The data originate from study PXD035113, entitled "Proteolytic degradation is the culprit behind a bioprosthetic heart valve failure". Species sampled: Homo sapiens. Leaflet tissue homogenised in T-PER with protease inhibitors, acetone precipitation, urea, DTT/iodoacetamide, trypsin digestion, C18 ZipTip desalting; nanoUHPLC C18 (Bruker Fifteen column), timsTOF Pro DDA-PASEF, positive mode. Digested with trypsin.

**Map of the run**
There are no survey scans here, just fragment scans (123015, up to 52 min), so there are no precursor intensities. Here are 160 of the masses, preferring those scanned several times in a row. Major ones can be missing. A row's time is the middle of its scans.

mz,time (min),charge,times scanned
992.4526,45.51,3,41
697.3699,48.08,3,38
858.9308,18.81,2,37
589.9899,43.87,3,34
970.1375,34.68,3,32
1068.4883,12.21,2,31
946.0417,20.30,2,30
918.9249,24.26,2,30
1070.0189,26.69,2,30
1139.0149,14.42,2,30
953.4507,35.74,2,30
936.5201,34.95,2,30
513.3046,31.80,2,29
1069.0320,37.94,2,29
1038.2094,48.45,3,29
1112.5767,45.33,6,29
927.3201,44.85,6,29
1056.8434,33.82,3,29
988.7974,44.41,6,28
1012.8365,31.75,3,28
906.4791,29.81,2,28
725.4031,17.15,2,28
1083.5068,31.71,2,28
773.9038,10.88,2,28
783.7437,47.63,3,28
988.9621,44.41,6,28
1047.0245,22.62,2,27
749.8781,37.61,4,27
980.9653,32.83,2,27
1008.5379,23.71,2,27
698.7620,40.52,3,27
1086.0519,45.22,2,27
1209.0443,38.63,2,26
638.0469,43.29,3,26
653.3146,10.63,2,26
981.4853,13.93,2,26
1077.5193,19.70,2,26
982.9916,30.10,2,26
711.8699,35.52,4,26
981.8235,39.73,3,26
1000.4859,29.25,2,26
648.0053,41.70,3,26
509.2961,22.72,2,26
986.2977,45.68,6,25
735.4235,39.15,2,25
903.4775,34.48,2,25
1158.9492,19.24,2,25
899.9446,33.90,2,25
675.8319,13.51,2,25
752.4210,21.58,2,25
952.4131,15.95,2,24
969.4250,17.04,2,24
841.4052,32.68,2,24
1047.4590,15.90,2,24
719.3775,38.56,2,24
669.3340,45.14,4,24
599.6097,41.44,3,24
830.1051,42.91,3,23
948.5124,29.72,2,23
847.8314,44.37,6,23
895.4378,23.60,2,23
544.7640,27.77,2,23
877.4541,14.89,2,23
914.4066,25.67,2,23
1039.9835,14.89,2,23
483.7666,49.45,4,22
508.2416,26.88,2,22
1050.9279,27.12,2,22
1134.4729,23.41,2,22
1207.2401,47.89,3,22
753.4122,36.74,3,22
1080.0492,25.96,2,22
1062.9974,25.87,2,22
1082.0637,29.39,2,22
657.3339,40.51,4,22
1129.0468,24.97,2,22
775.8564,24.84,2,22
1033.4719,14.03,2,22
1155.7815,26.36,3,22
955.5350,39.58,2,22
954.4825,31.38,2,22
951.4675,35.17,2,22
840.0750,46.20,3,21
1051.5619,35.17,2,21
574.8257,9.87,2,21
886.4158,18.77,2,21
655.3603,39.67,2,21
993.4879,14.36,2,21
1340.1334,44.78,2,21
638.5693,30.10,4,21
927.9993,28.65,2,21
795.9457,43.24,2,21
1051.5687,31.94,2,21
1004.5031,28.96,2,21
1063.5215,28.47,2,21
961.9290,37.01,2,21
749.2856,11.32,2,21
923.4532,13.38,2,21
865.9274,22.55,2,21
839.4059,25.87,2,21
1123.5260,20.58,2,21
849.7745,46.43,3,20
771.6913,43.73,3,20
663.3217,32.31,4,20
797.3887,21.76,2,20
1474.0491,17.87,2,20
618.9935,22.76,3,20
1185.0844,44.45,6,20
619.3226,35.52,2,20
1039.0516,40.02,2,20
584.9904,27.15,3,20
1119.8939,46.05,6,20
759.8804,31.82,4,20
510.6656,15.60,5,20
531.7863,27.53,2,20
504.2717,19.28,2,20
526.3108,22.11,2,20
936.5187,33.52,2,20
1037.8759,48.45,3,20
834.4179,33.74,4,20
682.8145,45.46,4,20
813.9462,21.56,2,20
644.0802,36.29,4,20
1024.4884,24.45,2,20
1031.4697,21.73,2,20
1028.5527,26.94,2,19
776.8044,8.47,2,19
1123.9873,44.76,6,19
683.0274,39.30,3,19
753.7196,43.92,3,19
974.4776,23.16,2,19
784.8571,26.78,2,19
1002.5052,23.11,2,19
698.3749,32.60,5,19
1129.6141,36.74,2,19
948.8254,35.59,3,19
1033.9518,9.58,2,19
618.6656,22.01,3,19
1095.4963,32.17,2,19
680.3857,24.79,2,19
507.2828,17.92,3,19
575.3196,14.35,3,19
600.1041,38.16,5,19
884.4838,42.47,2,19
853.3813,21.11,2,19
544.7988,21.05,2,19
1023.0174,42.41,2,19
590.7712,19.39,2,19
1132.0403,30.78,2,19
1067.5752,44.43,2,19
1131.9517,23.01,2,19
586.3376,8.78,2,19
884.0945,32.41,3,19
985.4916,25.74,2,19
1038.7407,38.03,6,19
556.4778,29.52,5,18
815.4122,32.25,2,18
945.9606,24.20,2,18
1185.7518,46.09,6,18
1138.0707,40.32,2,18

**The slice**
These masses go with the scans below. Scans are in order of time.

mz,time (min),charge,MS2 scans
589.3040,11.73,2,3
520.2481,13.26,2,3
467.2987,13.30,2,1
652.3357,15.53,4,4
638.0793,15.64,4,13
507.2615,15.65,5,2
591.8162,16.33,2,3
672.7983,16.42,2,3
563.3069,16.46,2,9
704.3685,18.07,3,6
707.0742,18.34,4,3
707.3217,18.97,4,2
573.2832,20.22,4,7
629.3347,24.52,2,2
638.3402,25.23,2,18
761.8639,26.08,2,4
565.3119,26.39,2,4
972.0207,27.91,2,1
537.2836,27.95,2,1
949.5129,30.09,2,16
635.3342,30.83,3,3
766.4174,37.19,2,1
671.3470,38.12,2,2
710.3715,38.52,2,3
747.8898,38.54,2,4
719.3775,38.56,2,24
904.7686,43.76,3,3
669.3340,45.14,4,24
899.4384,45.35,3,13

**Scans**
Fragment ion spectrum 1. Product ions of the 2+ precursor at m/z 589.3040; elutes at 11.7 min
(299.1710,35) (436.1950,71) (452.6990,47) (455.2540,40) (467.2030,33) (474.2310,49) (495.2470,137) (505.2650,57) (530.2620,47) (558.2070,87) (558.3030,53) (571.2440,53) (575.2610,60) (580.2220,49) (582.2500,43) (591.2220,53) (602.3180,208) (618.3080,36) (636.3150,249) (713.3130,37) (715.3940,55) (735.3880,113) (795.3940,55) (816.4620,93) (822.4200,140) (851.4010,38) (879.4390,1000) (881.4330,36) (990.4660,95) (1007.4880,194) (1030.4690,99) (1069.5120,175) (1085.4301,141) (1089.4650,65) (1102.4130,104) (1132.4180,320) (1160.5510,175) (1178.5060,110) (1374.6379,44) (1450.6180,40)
Shortlist:
- (cam)-LQGSVTVTC(cam)R - 90%
What each peak is: b2 at 299.1710, y3 at 436.1950, y9-H2O²⁺ at 495.2470, y5-H2O at 618.3080, y5 at 636.3150, y6 at 735.3880, y7 at 822.4200, y8 at 879.4390, y9-NH3 at 990.4660, y9 at 1007.4880

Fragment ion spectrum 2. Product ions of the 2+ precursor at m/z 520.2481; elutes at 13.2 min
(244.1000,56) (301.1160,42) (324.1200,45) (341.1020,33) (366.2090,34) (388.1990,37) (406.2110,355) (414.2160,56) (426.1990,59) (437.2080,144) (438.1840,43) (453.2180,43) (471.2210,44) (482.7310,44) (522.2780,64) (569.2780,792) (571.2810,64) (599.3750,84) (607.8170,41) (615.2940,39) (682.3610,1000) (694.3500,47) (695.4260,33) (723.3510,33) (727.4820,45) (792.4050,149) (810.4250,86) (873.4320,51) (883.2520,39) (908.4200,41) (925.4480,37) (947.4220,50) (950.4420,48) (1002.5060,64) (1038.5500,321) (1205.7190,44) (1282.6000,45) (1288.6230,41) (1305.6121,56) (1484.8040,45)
Shortlist:
- GGN(deam)QLYC(cam)VK - 98%
What each peak is: GN(deam)Q internal at 301.1160, y3 at 406.2110, b5 at 471.2210, y4 at 569.2780, y5 at 682.3610, y6 at 810.4250, y7-NH3 at 908.4200, y7 at 925.4480

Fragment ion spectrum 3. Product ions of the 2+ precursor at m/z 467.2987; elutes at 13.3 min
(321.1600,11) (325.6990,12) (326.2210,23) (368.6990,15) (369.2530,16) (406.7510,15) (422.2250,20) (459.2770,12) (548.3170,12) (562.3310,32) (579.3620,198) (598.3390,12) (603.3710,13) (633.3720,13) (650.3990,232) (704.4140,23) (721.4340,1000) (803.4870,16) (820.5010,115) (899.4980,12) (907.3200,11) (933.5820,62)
Shortlist:
- LVAALYKR - 99%
What each peak is: y5²⁺ at 325.6990, y4-NH3 at 562.3310, y4 at 579.3620, y5-NH3 at 633.3720, y5 at 650.3990, y6-NH3 at 704.4140, y6 at 721.4340, y7-NH3 at 803.4870, y7 at 820.5010, prec at 933.5820

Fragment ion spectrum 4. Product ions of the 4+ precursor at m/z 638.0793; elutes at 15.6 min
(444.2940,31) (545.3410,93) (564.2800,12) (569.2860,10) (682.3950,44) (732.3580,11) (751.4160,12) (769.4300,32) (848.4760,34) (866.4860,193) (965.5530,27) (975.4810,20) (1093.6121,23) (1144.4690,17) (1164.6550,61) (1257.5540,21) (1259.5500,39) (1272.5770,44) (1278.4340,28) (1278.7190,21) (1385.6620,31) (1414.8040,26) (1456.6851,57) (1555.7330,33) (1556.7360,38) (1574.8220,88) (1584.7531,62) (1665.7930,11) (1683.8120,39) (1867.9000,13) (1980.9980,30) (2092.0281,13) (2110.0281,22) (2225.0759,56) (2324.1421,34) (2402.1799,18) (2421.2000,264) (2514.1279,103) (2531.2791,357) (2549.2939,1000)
Shortlist:
- KPVDEYKDC(cam)HLAQVPSHTVVAR - 99%
What each peak is: y4 at 444.2940, y5 at 545.3410, b5 at 569.2860, y6 at 682.3950, b6 at 732.3580, y7-H2O at 751.4160, y7 at 769.4300, y8-H2O at 848.4760, y8 at 866.4860, y9 at 965.5530, b8 at 975.4810, y10 at 1093.6121, y11 at 1164.6550, b10 at 1272.5770, b11 at 1385.6620, y13 at 1414.8040, b12 at 1456.6851, y14 at 1574.8220, b13 at 1584.7531, b14-H2O at 1665.7930, b14 at 1683.8120, b16 at 1867.9000, y17 at 1980.9980, y18-H2O at 2092.0281, y18 at 2110.0281, y19 at 2225.0759, y20 at 2324.1421, y21 at 2421.2000, prec at 2549.2939

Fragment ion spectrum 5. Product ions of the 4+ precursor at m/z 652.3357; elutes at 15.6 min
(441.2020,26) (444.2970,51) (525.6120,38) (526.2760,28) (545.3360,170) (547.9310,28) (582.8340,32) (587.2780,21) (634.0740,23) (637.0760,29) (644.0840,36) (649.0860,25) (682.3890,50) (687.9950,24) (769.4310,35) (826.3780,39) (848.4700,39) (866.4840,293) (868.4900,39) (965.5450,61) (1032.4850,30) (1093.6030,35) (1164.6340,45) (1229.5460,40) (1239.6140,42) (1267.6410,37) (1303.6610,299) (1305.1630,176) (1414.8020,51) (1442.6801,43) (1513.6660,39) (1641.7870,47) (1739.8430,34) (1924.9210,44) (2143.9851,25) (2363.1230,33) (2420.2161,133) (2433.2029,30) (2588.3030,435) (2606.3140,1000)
Shortlist:
- KPVDEYK(cam)DC(cam)HLAQVPSHTVVAR - 20%
- KPVDEYKD(cam)C(cam)HLAQVPSHTVVAR - 10%
- KPVD(cam)EYKDC(cam)HLAQVPSHTVVAR - 10%
- KPVDE(cam)YKDC(cam)HLAQVPSHTVVAR - 10%
- none of these - 50%
The doubt is over which residue is modified.
What each peak is for the leading candidate: y4 at 444.2970, y14³⁺ at 525.6120, y5 at 545.3360, b13³⁺ at 547.9310, y11²⁺ at 582.8340, y6 at 682.3890, b17³⁺ at 687.9950, y7 at 769.4310, y8-H2O at 848.4700, y8 at 866.4840, y9 at 965.5450, b8 at 1032.4850, y10 at 1093.6030, y11 at 1164.6340, y21²⁺ at 1239.6140, prec²⁺ at 1303.6610, y13 at 1414.8020, b11 at 1442.6801, b13 at 1641.7870, b16 at 1924.9210, y20-H2O at 2363.1230, prec at 2606.3140

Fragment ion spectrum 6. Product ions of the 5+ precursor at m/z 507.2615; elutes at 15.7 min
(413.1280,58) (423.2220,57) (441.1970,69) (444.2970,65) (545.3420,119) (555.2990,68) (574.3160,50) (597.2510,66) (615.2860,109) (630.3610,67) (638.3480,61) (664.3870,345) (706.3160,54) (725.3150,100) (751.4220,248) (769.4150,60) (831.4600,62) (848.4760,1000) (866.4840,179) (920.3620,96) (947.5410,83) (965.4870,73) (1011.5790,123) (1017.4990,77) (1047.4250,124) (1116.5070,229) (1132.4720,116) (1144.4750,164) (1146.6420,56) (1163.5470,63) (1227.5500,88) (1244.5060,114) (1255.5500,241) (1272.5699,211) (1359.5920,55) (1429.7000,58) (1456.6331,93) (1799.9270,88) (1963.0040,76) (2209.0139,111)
Shortlist:
- KPVDEYKDC(cam)HLAQ(-nh3)VPSHTVVAR - 35%
- none of these - 65%
What each peak is: DC(cam)H internal at 413.1280, b4-NH3 at 423.2220, PVDE internal at 441.1970, y4 at 444.2970, y5 at 545.3420, y11²⁺ at 574.3160, y6-H2O at 664.3870, y7-H2O at 751.4220, y8-H2O at 848.4760, y8 at 866.4840, y9-H2O at 947.5410, b10-NH3 at 1255.5500, b10 at 1272.5699

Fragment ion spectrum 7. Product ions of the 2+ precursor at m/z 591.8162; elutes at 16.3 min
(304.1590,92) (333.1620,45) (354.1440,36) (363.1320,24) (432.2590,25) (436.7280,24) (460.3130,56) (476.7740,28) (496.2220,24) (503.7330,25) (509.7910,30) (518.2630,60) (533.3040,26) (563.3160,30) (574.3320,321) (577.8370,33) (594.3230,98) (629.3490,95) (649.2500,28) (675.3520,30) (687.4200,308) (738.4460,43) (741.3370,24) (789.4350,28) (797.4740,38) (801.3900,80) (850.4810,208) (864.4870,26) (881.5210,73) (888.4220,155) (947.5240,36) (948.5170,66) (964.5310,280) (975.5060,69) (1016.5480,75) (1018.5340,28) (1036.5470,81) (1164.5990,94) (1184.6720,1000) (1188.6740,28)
Shortlist:
- FANYIDK(cam)VR - 45%
- FANYID(cam)KVR - 25%
- none of these - 30%
The doubt is over which residue is modified.
What each peak is for the leading candidate: b3 at 333.1620, b4 at 496.2220, y4 at 574.3320, y5 at 687.4200, y6 at 850.4810, y7 at 964.5310, y8-NH3 at 1018.5340

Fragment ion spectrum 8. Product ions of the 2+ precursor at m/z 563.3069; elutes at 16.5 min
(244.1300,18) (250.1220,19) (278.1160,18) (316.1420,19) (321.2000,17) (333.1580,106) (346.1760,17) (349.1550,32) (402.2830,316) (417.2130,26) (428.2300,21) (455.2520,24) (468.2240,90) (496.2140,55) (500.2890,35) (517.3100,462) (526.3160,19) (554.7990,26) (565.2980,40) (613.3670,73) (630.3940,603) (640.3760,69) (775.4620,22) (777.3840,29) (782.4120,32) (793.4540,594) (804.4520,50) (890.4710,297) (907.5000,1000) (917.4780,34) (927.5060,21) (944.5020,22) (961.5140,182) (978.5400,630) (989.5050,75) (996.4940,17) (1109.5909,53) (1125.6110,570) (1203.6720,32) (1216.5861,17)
Shortlist:
- FANYIDKVR - 99%
What each peak is: DK internal at 244.1300, NY internal at 278.1160, b3 at 333.1580, y3 at 402.2830, a4 at 468.2240, b4 at 496.2140, y4-NH3 at 500.2890, y4 at 517.3100, prec-NH3²⁺ at 554.7990, y5-NH3 at 613.3670, y5 at 630.3940, y6 at 793.4540, y7-NH3 at 890.4710, y7 at 907.5000, y8-NH3 at 961.5140, y8 at 978.5400, prec at 1125.6110

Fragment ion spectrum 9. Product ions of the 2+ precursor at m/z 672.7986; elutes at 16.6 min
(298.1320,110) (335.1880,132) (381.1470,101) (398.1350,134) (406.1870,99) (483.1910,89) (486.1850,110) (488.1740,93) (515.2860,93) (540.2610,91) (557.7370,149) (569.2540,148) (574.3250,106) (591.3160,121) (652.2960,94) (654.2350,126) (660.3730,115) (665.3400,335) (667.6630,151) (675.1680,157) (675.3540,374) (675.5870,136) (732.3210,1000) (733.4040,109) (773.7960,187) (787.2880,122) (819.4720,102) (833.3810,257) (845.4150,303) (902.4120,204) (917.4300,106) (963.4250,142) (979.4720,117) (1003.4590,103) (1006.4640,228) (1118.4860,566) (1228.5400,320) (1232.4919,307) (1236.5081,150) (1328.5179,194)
Shortlist:
- PEDTAVYYC(cam)AR - 99%
What each peak is: y3 at 406.1870, y4 at 569.2540, y5 at 732.3210, y7 at 902.4120, y8 at 1003.4590, y9 at 1118.4860

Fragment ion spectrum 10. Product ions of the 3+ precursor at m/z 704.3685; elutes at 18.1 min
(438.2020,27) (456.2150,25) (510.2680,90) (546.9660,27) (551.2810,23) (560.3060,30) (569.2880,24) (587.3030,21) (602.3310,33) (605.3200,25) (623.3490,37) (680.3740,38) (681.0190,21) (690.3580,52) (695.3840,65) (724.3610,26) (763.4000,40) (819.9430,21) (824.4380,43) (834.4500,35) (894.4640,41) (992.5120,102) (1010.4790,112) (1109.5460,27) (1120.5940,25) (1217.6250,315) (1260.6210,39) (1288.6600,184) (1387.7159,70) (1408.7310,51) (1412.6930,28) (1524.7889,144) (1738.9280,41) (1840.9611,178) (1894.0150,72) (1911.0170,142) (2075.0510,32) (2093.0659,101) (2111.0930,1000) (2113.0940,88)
Shortlist:
- SIM(ox)KKSPFSGPTDPRPPPR - 60%
- none of these - 40%
What each peak is: y7 at 834.4500, b12-NH3 at 1260.6210, y17 at 1911.0170, prec at 2111.0930

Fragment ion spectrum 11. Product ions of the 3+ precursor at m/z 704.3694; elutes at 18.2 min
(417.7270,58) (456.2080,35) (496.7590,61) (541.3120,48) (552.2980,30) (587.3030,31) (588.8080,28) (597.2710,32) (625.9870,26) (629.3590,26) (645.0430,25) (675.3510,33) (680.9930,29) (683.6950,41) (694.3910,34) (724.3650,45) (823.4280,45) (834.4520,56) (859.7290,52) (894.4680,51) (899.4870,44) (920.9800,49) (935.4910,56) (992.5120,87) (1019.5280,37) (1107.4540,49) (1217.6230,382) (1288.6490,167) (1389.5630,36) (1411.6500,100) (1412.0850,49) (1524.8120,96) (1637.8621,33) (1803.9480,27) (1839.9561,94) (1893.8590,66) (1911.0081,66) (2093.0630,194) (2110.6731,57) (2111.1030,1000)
Shortlist:
- SIM(ox)KKSPFSGPTDPRPPPR - 90%
What each peak is: y7²⁺ at 417.7270, b11²⁺ at 588.8080, b15²⁺ at 823.4280, y7 at 834.4520, b8 at 935.4910, b17 at 1839.9561, y17 at 1911.0081, prec at 2111.1030

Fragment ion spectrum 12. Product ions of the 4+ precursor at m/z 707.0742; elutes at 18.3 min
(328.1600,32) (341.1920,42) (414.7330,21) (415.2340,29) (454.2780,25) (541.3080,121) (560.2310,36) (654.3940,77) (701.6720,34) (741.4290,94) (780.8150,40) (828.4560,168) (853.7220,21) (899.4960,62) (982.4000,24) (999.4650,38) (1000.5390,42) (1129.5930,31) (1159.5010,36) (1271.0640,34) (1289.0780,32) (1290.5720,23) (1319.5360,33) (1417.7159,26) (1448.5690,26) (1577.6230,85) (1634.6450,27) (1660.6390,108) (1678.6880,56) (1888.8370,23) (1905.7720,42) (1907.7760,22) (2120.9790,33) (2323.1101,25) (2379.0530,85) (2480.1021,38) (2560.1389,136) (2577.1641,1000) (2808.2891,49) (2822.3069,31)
Shortlist:
- FTPTETNKAEQC(cam)C(cam)EETASSISLHGK - 99%
What each peak is: b3-H2O at 328.1600, y3 at 341.1920, y8²⁺ at 414.7330, y4 at 454.2780, y5 at 541.3080, y6 at 654.3940, y7 at 741.4290, y8 at 828.4560, y9 at 899.4960, y10 at 1000.5390, y11 at 1129.5930, y23²⁺ at 1289.0780, b14-H2O at 1678.6880, y17-H2O at 1888.8370, y21 at 2379.0530, y22 at 2480.1021, y23-NH3 at 2560.1389, y23 at 2577.1641

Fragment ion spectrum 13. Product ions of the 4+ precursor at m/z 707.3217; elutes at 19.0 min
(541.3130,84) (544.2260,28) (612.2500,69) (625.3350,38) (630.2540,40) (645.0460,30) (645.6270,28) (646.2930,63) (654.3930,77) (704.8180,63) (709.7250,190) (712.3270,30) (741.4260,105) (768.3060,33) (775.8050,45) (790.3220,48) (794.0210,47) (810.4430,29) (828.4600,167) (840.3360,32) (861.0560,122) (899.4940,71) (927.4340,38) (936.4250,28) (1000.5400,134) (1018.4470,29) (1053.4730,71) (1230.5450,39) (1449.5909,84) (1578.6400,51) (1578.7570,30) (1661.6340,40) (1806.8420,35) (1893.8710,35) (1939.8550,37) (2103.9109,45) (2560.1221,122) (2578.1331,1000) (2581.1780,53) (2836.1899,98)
Shortlist:
- FTPTETNKAEQ(deam)C(cam)C(cam)EETASSISLHGK - 35%
- FTPTETN(deam)KAEQC(cam)C(cam)EETASSISLHGK - 30%
- FTPTETNKAEQC(cam)C(cam)EETASSISLHGK with an M+1 precursor - 15%
- none of these - 20%
What each peak is for the leading candidate: y5 at 541.3130, y6 at 654.3930, b12²⁺ at 704.8180, y7 at 741.4260, b13-H2O²⁺ at 775.8050, y21³⁺ at 794.0210, y8-H2O at 810.4430, y8 at 828.4600, b14-H2O²⁺ at 840.3360, y9 at 899.4940, y10 at 1000.5400, y18²⁺ at 1018.4470, b11-H2O at 1230.5450, y23-H2O at 2560.1221, y23 at 2578.1331

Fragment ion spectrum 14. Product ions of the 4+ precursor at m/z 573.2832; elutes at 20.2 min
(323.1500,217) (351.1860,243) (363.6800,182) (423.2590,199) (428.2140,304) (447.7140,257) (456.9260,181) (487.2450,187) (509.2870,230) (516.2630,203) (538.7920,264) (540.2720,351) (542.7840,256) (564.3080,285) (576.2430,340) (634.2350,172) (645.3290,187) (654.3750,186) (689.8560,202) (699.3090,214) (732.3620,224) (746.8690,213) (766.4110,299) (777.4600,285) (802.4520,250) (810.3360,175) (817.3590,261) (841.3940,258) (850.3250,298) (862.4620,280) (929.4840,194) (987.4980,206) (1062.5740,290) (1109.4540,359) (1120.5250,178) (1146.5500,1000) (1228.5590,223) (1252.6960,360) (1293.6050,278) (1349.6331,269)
Shortlist:
- RGHSVC(cam)TNPSDKWVQDYIK - 60%
- none of these - 40%
What each peak is: b3 at 351.1860, y3 at 423.2590, y11²⁺ at 689.8560, y12²⁺ at 746.8690, y8-NH3 at 1062.5740

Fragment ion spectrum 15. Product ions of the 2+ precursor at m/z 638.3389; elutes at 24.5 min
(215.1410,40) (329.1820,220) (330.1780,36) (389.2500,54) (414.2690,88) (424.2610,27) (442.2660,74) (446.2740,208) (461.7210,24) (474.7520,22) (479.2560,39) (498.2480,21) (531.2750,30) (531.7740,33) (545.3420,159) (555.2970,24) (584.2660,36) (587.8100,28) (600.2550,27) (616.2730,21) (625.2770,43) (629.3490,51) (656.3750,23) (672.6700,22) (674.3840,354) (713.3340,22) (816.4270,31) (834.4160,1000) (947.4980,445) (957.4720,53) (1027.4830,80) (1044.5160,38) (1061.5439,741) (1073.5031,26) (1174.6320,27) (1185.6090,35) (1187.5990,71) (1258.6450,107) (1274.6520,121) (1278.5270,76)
Shortlist:
- TLNIC(cam)EVGTIR - 99%
What each peak is: b2 at 215.1410, b3 at 329.1820, y3 at 389.2500, a4 at 414.2690, b4-H2O at 424.2610, b4 at 442.2660, y4 at 446.2740, y9²⁺ at 531.2750, y9²⁺ isotope at 531.7740, y5 at 545.3420, y10²⁺ at 587.8100, y6-H2O at 656.3750, y6 at 674.3840, b6-H2O at 713.3340, y7 at 834.4160, y8 at 947.4980, y9-NH3 at 1044.5160, y9 at 1061.5439, y10 at 1174.6320

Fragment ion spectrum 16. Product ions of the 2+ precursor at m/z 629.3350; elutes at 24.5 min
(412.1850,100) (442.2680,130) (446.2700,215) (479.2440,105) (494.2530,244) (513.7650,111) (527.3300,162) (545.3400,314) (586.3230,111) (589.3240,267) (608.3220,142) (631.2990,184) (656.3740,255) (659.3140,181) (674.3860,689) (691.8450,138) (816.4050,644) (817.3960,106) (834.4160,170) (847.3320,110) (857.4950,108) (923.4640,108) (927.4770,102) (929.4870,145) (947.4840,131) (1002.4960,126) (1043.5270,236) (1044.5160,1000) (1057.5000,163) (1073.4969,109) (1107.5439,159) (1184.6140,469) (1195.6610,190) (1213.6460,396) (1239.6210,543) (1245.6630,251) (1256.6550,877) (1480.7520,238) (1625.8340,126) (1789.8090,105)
Shortlist: unidentified

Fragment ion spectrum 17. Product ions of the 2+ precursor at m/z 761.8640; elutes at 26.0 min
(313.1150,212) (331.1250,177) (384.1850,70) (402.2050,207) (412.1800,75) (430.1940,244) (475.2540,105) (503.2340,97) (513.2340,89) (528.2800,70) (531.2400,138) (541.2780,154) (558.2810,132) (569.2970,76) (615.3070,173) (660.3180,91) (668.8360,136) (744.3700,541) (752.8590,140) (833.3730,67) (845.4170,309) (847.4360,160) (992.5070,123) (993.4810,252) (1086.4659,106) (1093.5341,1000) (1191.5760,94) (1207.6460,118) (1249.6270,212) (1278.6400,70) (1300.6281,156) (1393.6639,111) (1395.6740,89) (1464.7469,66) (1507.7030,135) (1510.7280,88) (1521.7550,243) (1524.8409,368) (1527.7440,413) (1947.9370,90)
Shortlist:
- DASGVTFTWT(-h2o)PSSGK - 85%
- none of these - 15%
What each peak is: b4-H2O at 313.1150, b4 at 331.1250, b5-H2O at 412.1800, b5 at 430.1940, y5 at 475.2540, b6-H2O at 513.2340, b6 at 531.2400, y13-NH3²⁺ at 660.3180, y13²⁺ at 668.8360, y7 at 744.3700, prec-H2O²⁺ at 752.8590, y8 at 845.4170, y10 at 1093.5341, y12 at 1249.6270

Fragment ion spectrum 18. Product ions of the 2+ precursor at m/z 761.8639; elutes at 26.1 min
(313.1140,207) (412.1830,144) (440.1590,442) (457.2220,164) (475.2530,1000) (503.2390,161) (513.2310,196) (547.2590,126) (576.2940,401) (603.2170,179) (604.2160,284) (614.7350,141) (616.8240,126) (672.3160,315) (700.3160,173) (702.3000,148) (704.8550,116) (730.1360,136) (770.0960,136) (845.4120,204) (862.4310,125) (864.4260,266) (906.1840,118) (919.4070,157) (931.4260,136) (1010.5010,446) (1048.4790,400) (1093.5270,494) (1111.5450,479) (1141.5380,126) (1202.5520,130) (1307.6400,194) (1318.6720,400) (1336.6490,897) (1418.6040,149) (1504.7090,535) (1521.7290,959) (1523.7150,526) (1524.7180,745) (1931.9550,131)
Shortlist:
- DAS(-h2o)GVTFTWTPSSGK - 20%
- DASGVT(-h2o)FTWTPSSGK - 10%
- D(-h2o)ASGVTFTWTPSSGK - 5%
- none of these - 65%
The doubt is over which residue is modified.
What each peak is for the leading candidate: b4 at 313.1140, b5 at 412.1830, y5 at 475.2530, b6 at 513.2310, y6 at 576.2940, y8-H2O at 845.4120, y9 at 1010.5010, b10 at 1048.4790, y10-H2O at 1093.5270, y10 at 1111.5450, y13 at 1336.6490

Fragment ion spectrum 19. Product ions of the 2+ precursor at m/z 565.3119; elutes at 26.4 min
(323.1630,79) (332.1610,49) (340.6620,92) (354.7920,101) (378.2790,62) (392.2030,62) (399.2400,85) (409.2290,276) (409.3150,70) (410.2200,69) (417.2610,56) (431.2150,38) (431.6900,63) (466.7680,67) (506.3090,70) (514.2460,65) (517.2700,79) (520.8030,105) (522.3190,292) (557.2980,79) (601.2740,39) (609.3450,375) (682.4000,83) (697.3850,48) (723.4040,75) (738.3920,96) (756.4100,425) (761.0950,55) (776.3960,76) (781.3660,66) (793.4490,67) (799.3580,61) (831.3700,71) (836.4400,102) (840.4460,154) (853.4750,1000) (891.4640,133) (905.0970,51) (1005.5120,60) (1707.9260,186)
Shortlist:
- YLPFSLPHR - 99%
What each peak is: PFS internal at 332.1610, y3-NH3 at 392.2030, y3 at 409.2290, y4 at 522.3190, y5 at 609.3450, y6-H2O at 738.3920, y6 at 756.4100, y7-NH3 at 836.4400, y7 at 853.4750

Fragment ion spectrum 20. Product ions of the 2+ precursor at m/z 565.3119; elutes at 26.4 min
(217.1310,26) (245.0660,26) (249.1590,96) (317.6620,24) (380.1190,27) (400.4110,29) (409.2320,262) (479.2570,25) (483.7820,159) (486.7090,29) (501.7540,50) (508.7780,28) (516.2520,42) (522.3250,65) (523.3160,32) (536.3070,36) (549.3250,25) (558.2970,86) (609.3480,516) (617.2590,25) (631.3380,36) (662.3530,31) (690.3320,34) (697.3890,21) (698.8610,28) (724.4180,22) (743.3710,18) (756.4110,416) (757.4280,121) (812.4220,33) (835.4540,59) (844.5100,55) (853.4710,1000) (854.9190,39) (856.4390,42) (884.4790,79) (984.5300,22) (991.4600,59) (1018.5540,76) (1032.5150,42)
The same precursor as scan 19 and at about the same time. The peaks in common include scan 19's y3, y5, y6 and y7.
Shortlist:
- YLPFSLPHR - 99%
What each peak is: a2 at 249.1590, y3 at 409.2320, y8²⁺ at 483.7820, y5 at 609.3480, y6 at 756.4110, y7-H2O at 835.4540, y7 at 853.4710

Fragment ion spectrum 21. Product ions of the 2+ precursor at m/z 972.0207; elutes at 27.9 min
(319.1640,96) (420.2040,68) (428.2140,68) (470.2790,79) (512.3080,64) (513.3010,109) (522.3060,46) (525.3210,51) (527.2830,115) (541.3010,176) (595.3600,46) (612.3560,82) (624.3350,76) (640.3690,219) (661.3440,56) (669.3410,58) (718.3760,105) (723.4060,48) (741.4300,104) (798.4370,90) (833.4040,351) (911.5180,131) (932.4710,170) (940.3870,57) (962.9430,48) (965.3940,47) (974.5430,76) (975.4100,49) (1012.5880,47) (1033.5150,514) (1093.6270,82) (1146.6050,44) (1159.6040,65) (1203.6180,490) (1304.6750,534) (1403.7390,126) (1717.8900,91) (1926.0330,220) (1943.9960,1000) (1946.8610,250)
Shortlist:
- LIQDAVTGLTVNGQITGDK - 90%
What each peak is: y3 at 319.1640, y4 at 420.2040, a5 at 513.3010, b5 at 541.3010, b6 at 640.3690, y6 at 661.3440, y7 at 718.3760, b7-H2O at 723.4060, b8 at 798.4370, b9 at 911.5180, b11-H2O at 1093.6270

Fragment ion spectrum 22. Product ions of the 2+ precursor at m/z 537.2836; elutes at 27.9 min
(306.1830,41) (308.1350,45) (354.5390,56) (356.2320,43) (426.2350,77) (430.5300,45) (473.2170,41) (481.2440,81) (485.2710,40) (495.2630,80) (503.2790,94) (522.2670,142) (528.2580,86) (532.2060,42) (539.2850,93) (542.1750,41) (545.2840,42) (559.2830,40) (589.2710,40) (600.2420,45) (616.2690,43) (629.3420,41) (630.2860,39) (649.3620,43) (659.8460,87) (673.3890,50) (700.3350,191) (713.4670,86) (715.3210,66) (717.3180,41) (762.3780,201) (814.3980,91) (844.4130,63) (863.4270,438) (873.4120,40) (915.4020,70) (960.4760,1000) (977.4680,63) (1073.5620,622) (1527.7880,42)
Shortlist:
- LPTC(cam)VEQVK - 90%
What each peak is: y4-H2O at 485.2710, y4 at 503.2790, b6 at 700.3350, y6 at 762.3780, y7 at 863.4270, y8 at 960.4760, prec at 1073.5620

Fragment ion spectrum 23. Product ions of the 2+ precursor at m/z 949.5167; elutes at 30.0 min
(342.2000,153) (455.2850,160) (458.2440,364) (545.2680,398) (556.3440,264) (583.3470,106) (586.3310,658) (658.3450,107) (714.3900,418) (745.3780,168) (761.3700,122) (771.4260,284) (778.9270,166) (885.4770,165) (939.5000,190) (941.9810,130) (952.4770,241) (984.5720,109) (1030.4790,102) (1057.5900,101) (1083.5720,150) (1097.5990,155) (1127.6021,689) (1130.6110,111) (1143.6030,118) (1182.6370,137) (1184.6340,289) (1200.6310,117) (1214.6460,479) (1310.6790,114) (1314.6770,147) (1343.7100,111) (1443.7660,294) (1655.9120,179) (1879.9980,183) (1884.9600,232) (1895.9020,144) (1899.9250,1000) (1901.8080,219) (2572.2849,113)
Shortlist:
- LEQSTIVKERGTVYFK - 60%
- none of these - 40%
What each peak is: y6 at 714.3900, b7 at 771.4260, y9 at 1127.6021, y14 at 1655.9120

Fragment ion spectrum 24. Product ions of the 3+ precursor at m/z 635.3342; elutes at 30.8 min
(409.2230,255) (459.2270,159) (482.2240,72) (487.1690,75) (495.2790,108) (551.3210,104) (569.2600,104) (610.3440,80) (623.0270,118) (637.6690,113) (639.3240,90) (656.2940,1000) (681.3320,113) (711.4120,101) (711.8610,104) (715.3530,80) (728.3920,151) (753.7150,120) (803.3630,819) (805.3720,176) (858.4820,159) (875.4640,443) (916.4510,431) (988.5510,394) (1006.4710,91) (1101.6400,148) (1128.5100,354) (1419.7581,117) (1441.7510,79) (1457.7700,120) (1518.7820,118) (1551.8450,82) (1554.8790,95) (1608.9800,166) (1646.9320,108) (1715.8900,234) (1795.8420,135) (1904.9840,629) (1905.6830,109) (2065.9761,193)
Shortlist:
- AANKELTFLLFSC(cam)PHR - 99%
What each peak is: y3 at 409.2230, b10²⁺ at 551.3210, y4 at 569.2600, y10²⁺ at 639.3240, y5 at 656.2940, b7 at 728.3920, y6 at 803.3630, b8 at 875.4640, y7 at 916.4510, b9 at 988.5510, b10 at 1101.6400

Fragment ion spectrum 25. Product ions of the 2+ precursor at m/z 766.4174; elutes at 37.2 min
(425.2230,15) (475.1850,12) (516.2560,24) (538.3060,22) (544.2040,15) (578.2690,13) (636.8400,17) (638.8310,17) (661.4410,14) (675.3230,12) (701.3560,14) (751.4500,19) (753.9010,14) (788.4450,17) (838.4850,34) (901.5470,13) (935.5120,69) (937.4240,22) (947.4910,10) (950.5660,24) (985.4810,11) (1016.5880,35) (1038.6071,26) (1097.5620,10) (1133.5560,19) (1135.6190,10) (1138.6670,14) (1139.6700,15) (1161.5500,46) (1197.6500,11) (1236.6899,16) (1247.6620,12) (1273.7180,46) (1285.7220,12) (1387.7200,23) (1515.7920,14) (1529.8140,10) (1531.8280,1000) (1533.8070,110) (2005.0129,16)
Shortlist:
- (pyro)-EFTRPEEIIFLR - 30%
- none of these - 70%
What each peak is: b4 at 516.2560, y5 at 661.4410, y8 at 1016.5880, b9 at 1097.5620, y10 at 1273.7180, prec at 1531.8280

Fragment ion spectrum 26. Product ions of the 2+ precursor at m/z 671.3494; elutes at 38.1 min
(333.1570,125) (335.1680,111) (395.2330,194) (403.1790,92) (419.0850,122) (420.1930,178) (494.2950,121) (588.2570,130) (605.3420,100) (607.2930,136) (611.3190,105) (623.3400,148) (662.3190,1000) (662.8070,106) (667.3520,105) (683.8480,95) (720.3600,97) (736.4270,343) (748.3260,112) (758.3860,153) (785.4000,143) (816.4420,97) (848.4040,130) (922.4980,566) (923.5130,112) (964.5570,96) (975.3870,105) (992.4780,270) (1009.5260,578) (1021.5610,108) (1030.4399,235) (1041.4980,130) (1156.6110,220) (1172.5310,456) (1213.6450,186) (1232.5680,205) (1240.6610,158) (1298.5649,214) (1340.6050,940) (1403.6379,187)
Shortlist:
- (cam)-AGFSWIEVTFK - 90%
What each peak is: b3 at 333.1570, y3 at 395.2330, b4 at 420.1930, y4 at 494.2950, b5-H2O at 588.2570, y5 at 623.3400, y6 at 736.4270, b7 at 848.4040, y7 at 922.4980, y8 at 1009.5260, y9 at 1156.6110, y10 at 1213.6450

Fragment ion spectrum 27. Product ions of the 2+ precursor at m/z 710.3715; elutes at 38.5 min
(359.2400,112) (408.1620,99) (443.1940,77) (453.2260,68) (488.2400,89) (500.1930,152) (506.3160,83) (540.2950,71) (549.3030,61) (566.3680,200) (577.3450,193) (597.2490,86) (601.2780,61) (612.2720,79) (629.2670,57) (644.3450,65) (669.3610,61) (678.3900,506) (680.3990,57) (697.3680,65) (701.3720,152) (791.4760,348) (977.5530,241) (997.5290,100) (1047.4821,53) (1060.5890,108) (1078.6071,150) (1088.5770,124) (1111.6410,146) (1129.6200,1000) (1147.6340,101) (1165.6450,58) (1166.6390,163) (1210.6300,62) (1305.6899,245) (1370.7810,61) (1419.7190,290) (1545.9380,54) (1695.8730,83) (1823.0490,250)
Shortlist: unidentified

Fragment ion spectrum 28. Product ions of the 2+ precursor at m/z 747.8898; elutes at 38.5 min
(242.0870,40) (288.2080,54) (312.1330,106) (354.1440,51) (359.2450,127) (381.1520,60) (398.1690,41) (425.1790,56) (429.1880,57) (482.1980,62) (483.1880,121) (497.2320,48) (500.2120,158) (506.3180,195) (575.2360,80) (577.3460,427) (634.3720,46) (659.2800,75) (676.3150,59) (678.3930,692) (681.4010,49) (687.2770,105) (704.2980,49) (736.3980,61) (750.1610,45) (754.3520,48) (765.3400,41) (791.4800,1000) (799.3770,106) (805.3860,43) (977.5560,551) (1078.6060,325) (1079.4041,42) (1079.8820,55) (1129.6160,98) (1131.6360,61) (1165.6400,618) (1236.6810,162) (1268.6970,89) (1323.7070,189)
Shortlist:
- (cam)-GGSASTWLTAFALR - 65%
- none of these - 35%
What each peak is: y2 at 288.2080, b4-H2O at 312.1330, y3 at 359.2450, b6-H2O at 500.2120, y4 at 506.3180, y5 at 577.3460, y6 at 678.3930, b7 at 704.2980, y7 at 791.4800, b8-H2O at 799.3770, y8 at 977.5560, y9 at 1078.6060, y10 at 1165.6400, y11 at 1236.6810, y12 at 1323.7070

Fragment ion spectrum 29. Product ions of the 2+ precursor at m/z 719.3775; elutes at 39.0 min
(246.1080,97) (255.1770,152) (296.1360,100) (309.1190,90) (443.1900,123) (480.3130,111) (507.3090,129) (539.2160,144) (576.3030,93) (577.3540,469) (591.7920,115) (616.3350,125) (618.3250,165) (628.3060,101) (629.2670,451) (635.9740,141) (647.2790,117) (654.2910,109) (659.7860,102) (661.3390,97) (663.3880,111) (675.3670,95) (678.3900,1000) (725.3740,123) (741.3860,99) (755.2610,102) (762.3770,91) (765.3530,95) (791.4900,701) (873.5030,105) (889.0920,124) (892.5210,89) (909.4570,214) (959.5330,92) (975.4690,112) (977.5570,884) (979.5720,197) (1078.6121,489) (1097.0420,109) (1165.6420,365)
Shortlist:
- GGSASTWLTAFALR - 90%
What each peak is: SAS internal at 246.1080, b6-H2O at 443.1900, y5 at 577.3540, b7-H2O at 629.2670, b7 at 647.2790, y6 at 678.3900, y7 at 791.4900, y8-H2O at 959.5330, y8 at 977.5570, y9 at 1078.6121, y10 at 1165.6420

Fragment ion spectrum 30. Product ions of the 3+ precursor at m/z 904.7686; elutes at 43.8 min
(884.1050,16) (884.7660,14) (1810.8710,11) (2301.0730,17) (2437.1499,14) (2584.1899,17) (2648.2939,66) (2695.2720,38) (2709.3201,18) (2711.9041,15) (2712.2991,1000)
Shortlist: no peptide assigned

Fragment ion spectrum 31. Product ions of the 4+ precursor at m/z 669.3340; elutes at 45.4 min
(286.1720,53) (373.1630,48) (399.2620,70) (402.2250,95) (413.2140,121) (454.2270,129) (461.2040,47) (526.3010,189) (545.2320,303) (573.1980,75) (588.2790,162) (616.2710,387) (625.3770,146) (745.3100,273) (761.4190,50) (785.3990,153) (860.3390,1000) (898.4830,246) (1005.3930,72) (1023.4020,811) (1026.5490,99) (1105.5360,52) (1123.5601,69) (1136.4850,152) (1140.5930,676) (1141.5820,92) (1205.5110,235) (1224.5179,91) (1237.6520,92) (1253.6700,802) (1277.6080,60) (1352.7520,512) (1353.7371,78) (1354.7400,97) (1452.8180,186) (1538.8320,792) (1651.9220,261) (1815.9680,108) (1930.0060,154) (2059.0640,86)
Shortlist:
- RMPC(cam)AEDYLSVVLNQLC(cam)VLHEK - 99%
What each peak is: b6²⁺ at 373.1630, LSVV internal at 399.2620, y3 at 413.2140, y4 at 526.3010, b4 at 545.2320, PC(cam)AED internal at 573.1980, a5 at 588.2790, b5 at 616.2710, y5 at 625.3770, b6 at 745.3100, y13-NH3²⁺ at 761.4190, y6 at 785.3990, b7 at 860.3390, y7 at 898.4830, b8-H2O at 1005.3930, b8 at 1023.4020, y8 at 1026.5490, y9-NH3 at 1123.5601, b9 at 1136.4850, y9 at 1140.5930, b10-H2O at 1205.5110, y10 at 1253.6700, y11 at 1352.7520, y13 at 1538.8320, y14 at 1651.9220, y16 at 1930.0060, y17 at 2059.0640

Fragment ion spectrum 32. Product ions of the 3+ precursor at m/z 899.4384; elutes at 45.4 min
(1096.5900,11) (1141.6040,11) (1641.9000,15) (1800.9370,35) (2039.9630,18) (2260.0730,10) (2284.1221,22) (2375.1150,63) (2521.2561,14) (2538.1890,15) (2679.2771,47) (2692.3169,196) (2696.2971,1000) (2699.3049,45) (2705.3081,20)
Shortlist: unidentified

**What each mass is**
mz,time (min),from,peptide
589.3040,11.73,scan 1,(cam)-LQGSVTVTC(cam)R
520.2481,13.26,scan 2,GGN(deam)QLYC(cam)VK
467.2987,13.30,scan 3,LVAALYKR
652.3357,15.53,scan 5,KPVDEYK(cam)DC(cam)HLAQVPSHTVVAR (only a guess)
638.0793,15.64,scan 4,KPVDEYKDC(cam)HLAQVPSHTVVAR
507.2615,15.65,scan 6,KPVDEYKDC(cam)HLAQ(-nh3)VPSHTVVAR (only a guess)
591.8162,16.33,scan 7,FANYIDK(cam)VR (only a guess)
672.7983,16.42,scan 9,PEDTAVYYC(cam)AR
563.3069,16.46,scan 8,FANYIDKVR
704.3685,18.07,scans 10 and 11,SIM(ox)KKSPFSGPTDPRPPPR
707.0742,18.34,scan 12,FTPTETNKAEQC(cam)C(cam)EETASSISLHGK
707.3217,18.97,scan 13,FTPTETNKAEQ(deam)C(cam)C(cam)EETASSISLHGK (modification uncertain)
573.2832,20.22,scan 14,RGHSVC(cam)TNPSDKWVQDYIK (uncertain)
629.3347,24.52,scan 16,unknown
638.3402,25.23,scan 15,TLNIC(cam)EVGTIR
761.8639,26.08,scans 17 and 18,DASGVTFTWT(-h2o)PSSGK
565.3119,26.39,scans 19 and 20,YLPFSLPHR
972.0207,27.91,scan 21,LIQDAVTGLTVNGQITGDK
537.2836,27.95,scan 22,LPTC(cam)VEQVK
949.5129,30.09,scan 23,LEQSTIVKERGTVYFK (uncertain)
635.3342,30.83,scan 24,AANKELTFLLFSC(cam)PHR
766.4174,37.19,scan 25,(pyro)-EFTRPEEIIFLR (only a guess)
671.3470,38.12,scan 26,(cam)-AGFSWIEVTFK
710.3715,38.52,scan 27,unknown
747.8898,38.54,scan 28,(cam)-GGSASTWLTAFALR (uncertain)
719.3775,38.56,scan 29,GGSASTWLTAFALR
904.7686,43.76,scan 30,unknown
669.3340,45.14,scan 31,RMPC(cam)AEDYLSVVLNQLC(cam)VLHEK
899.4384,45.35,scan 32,unknown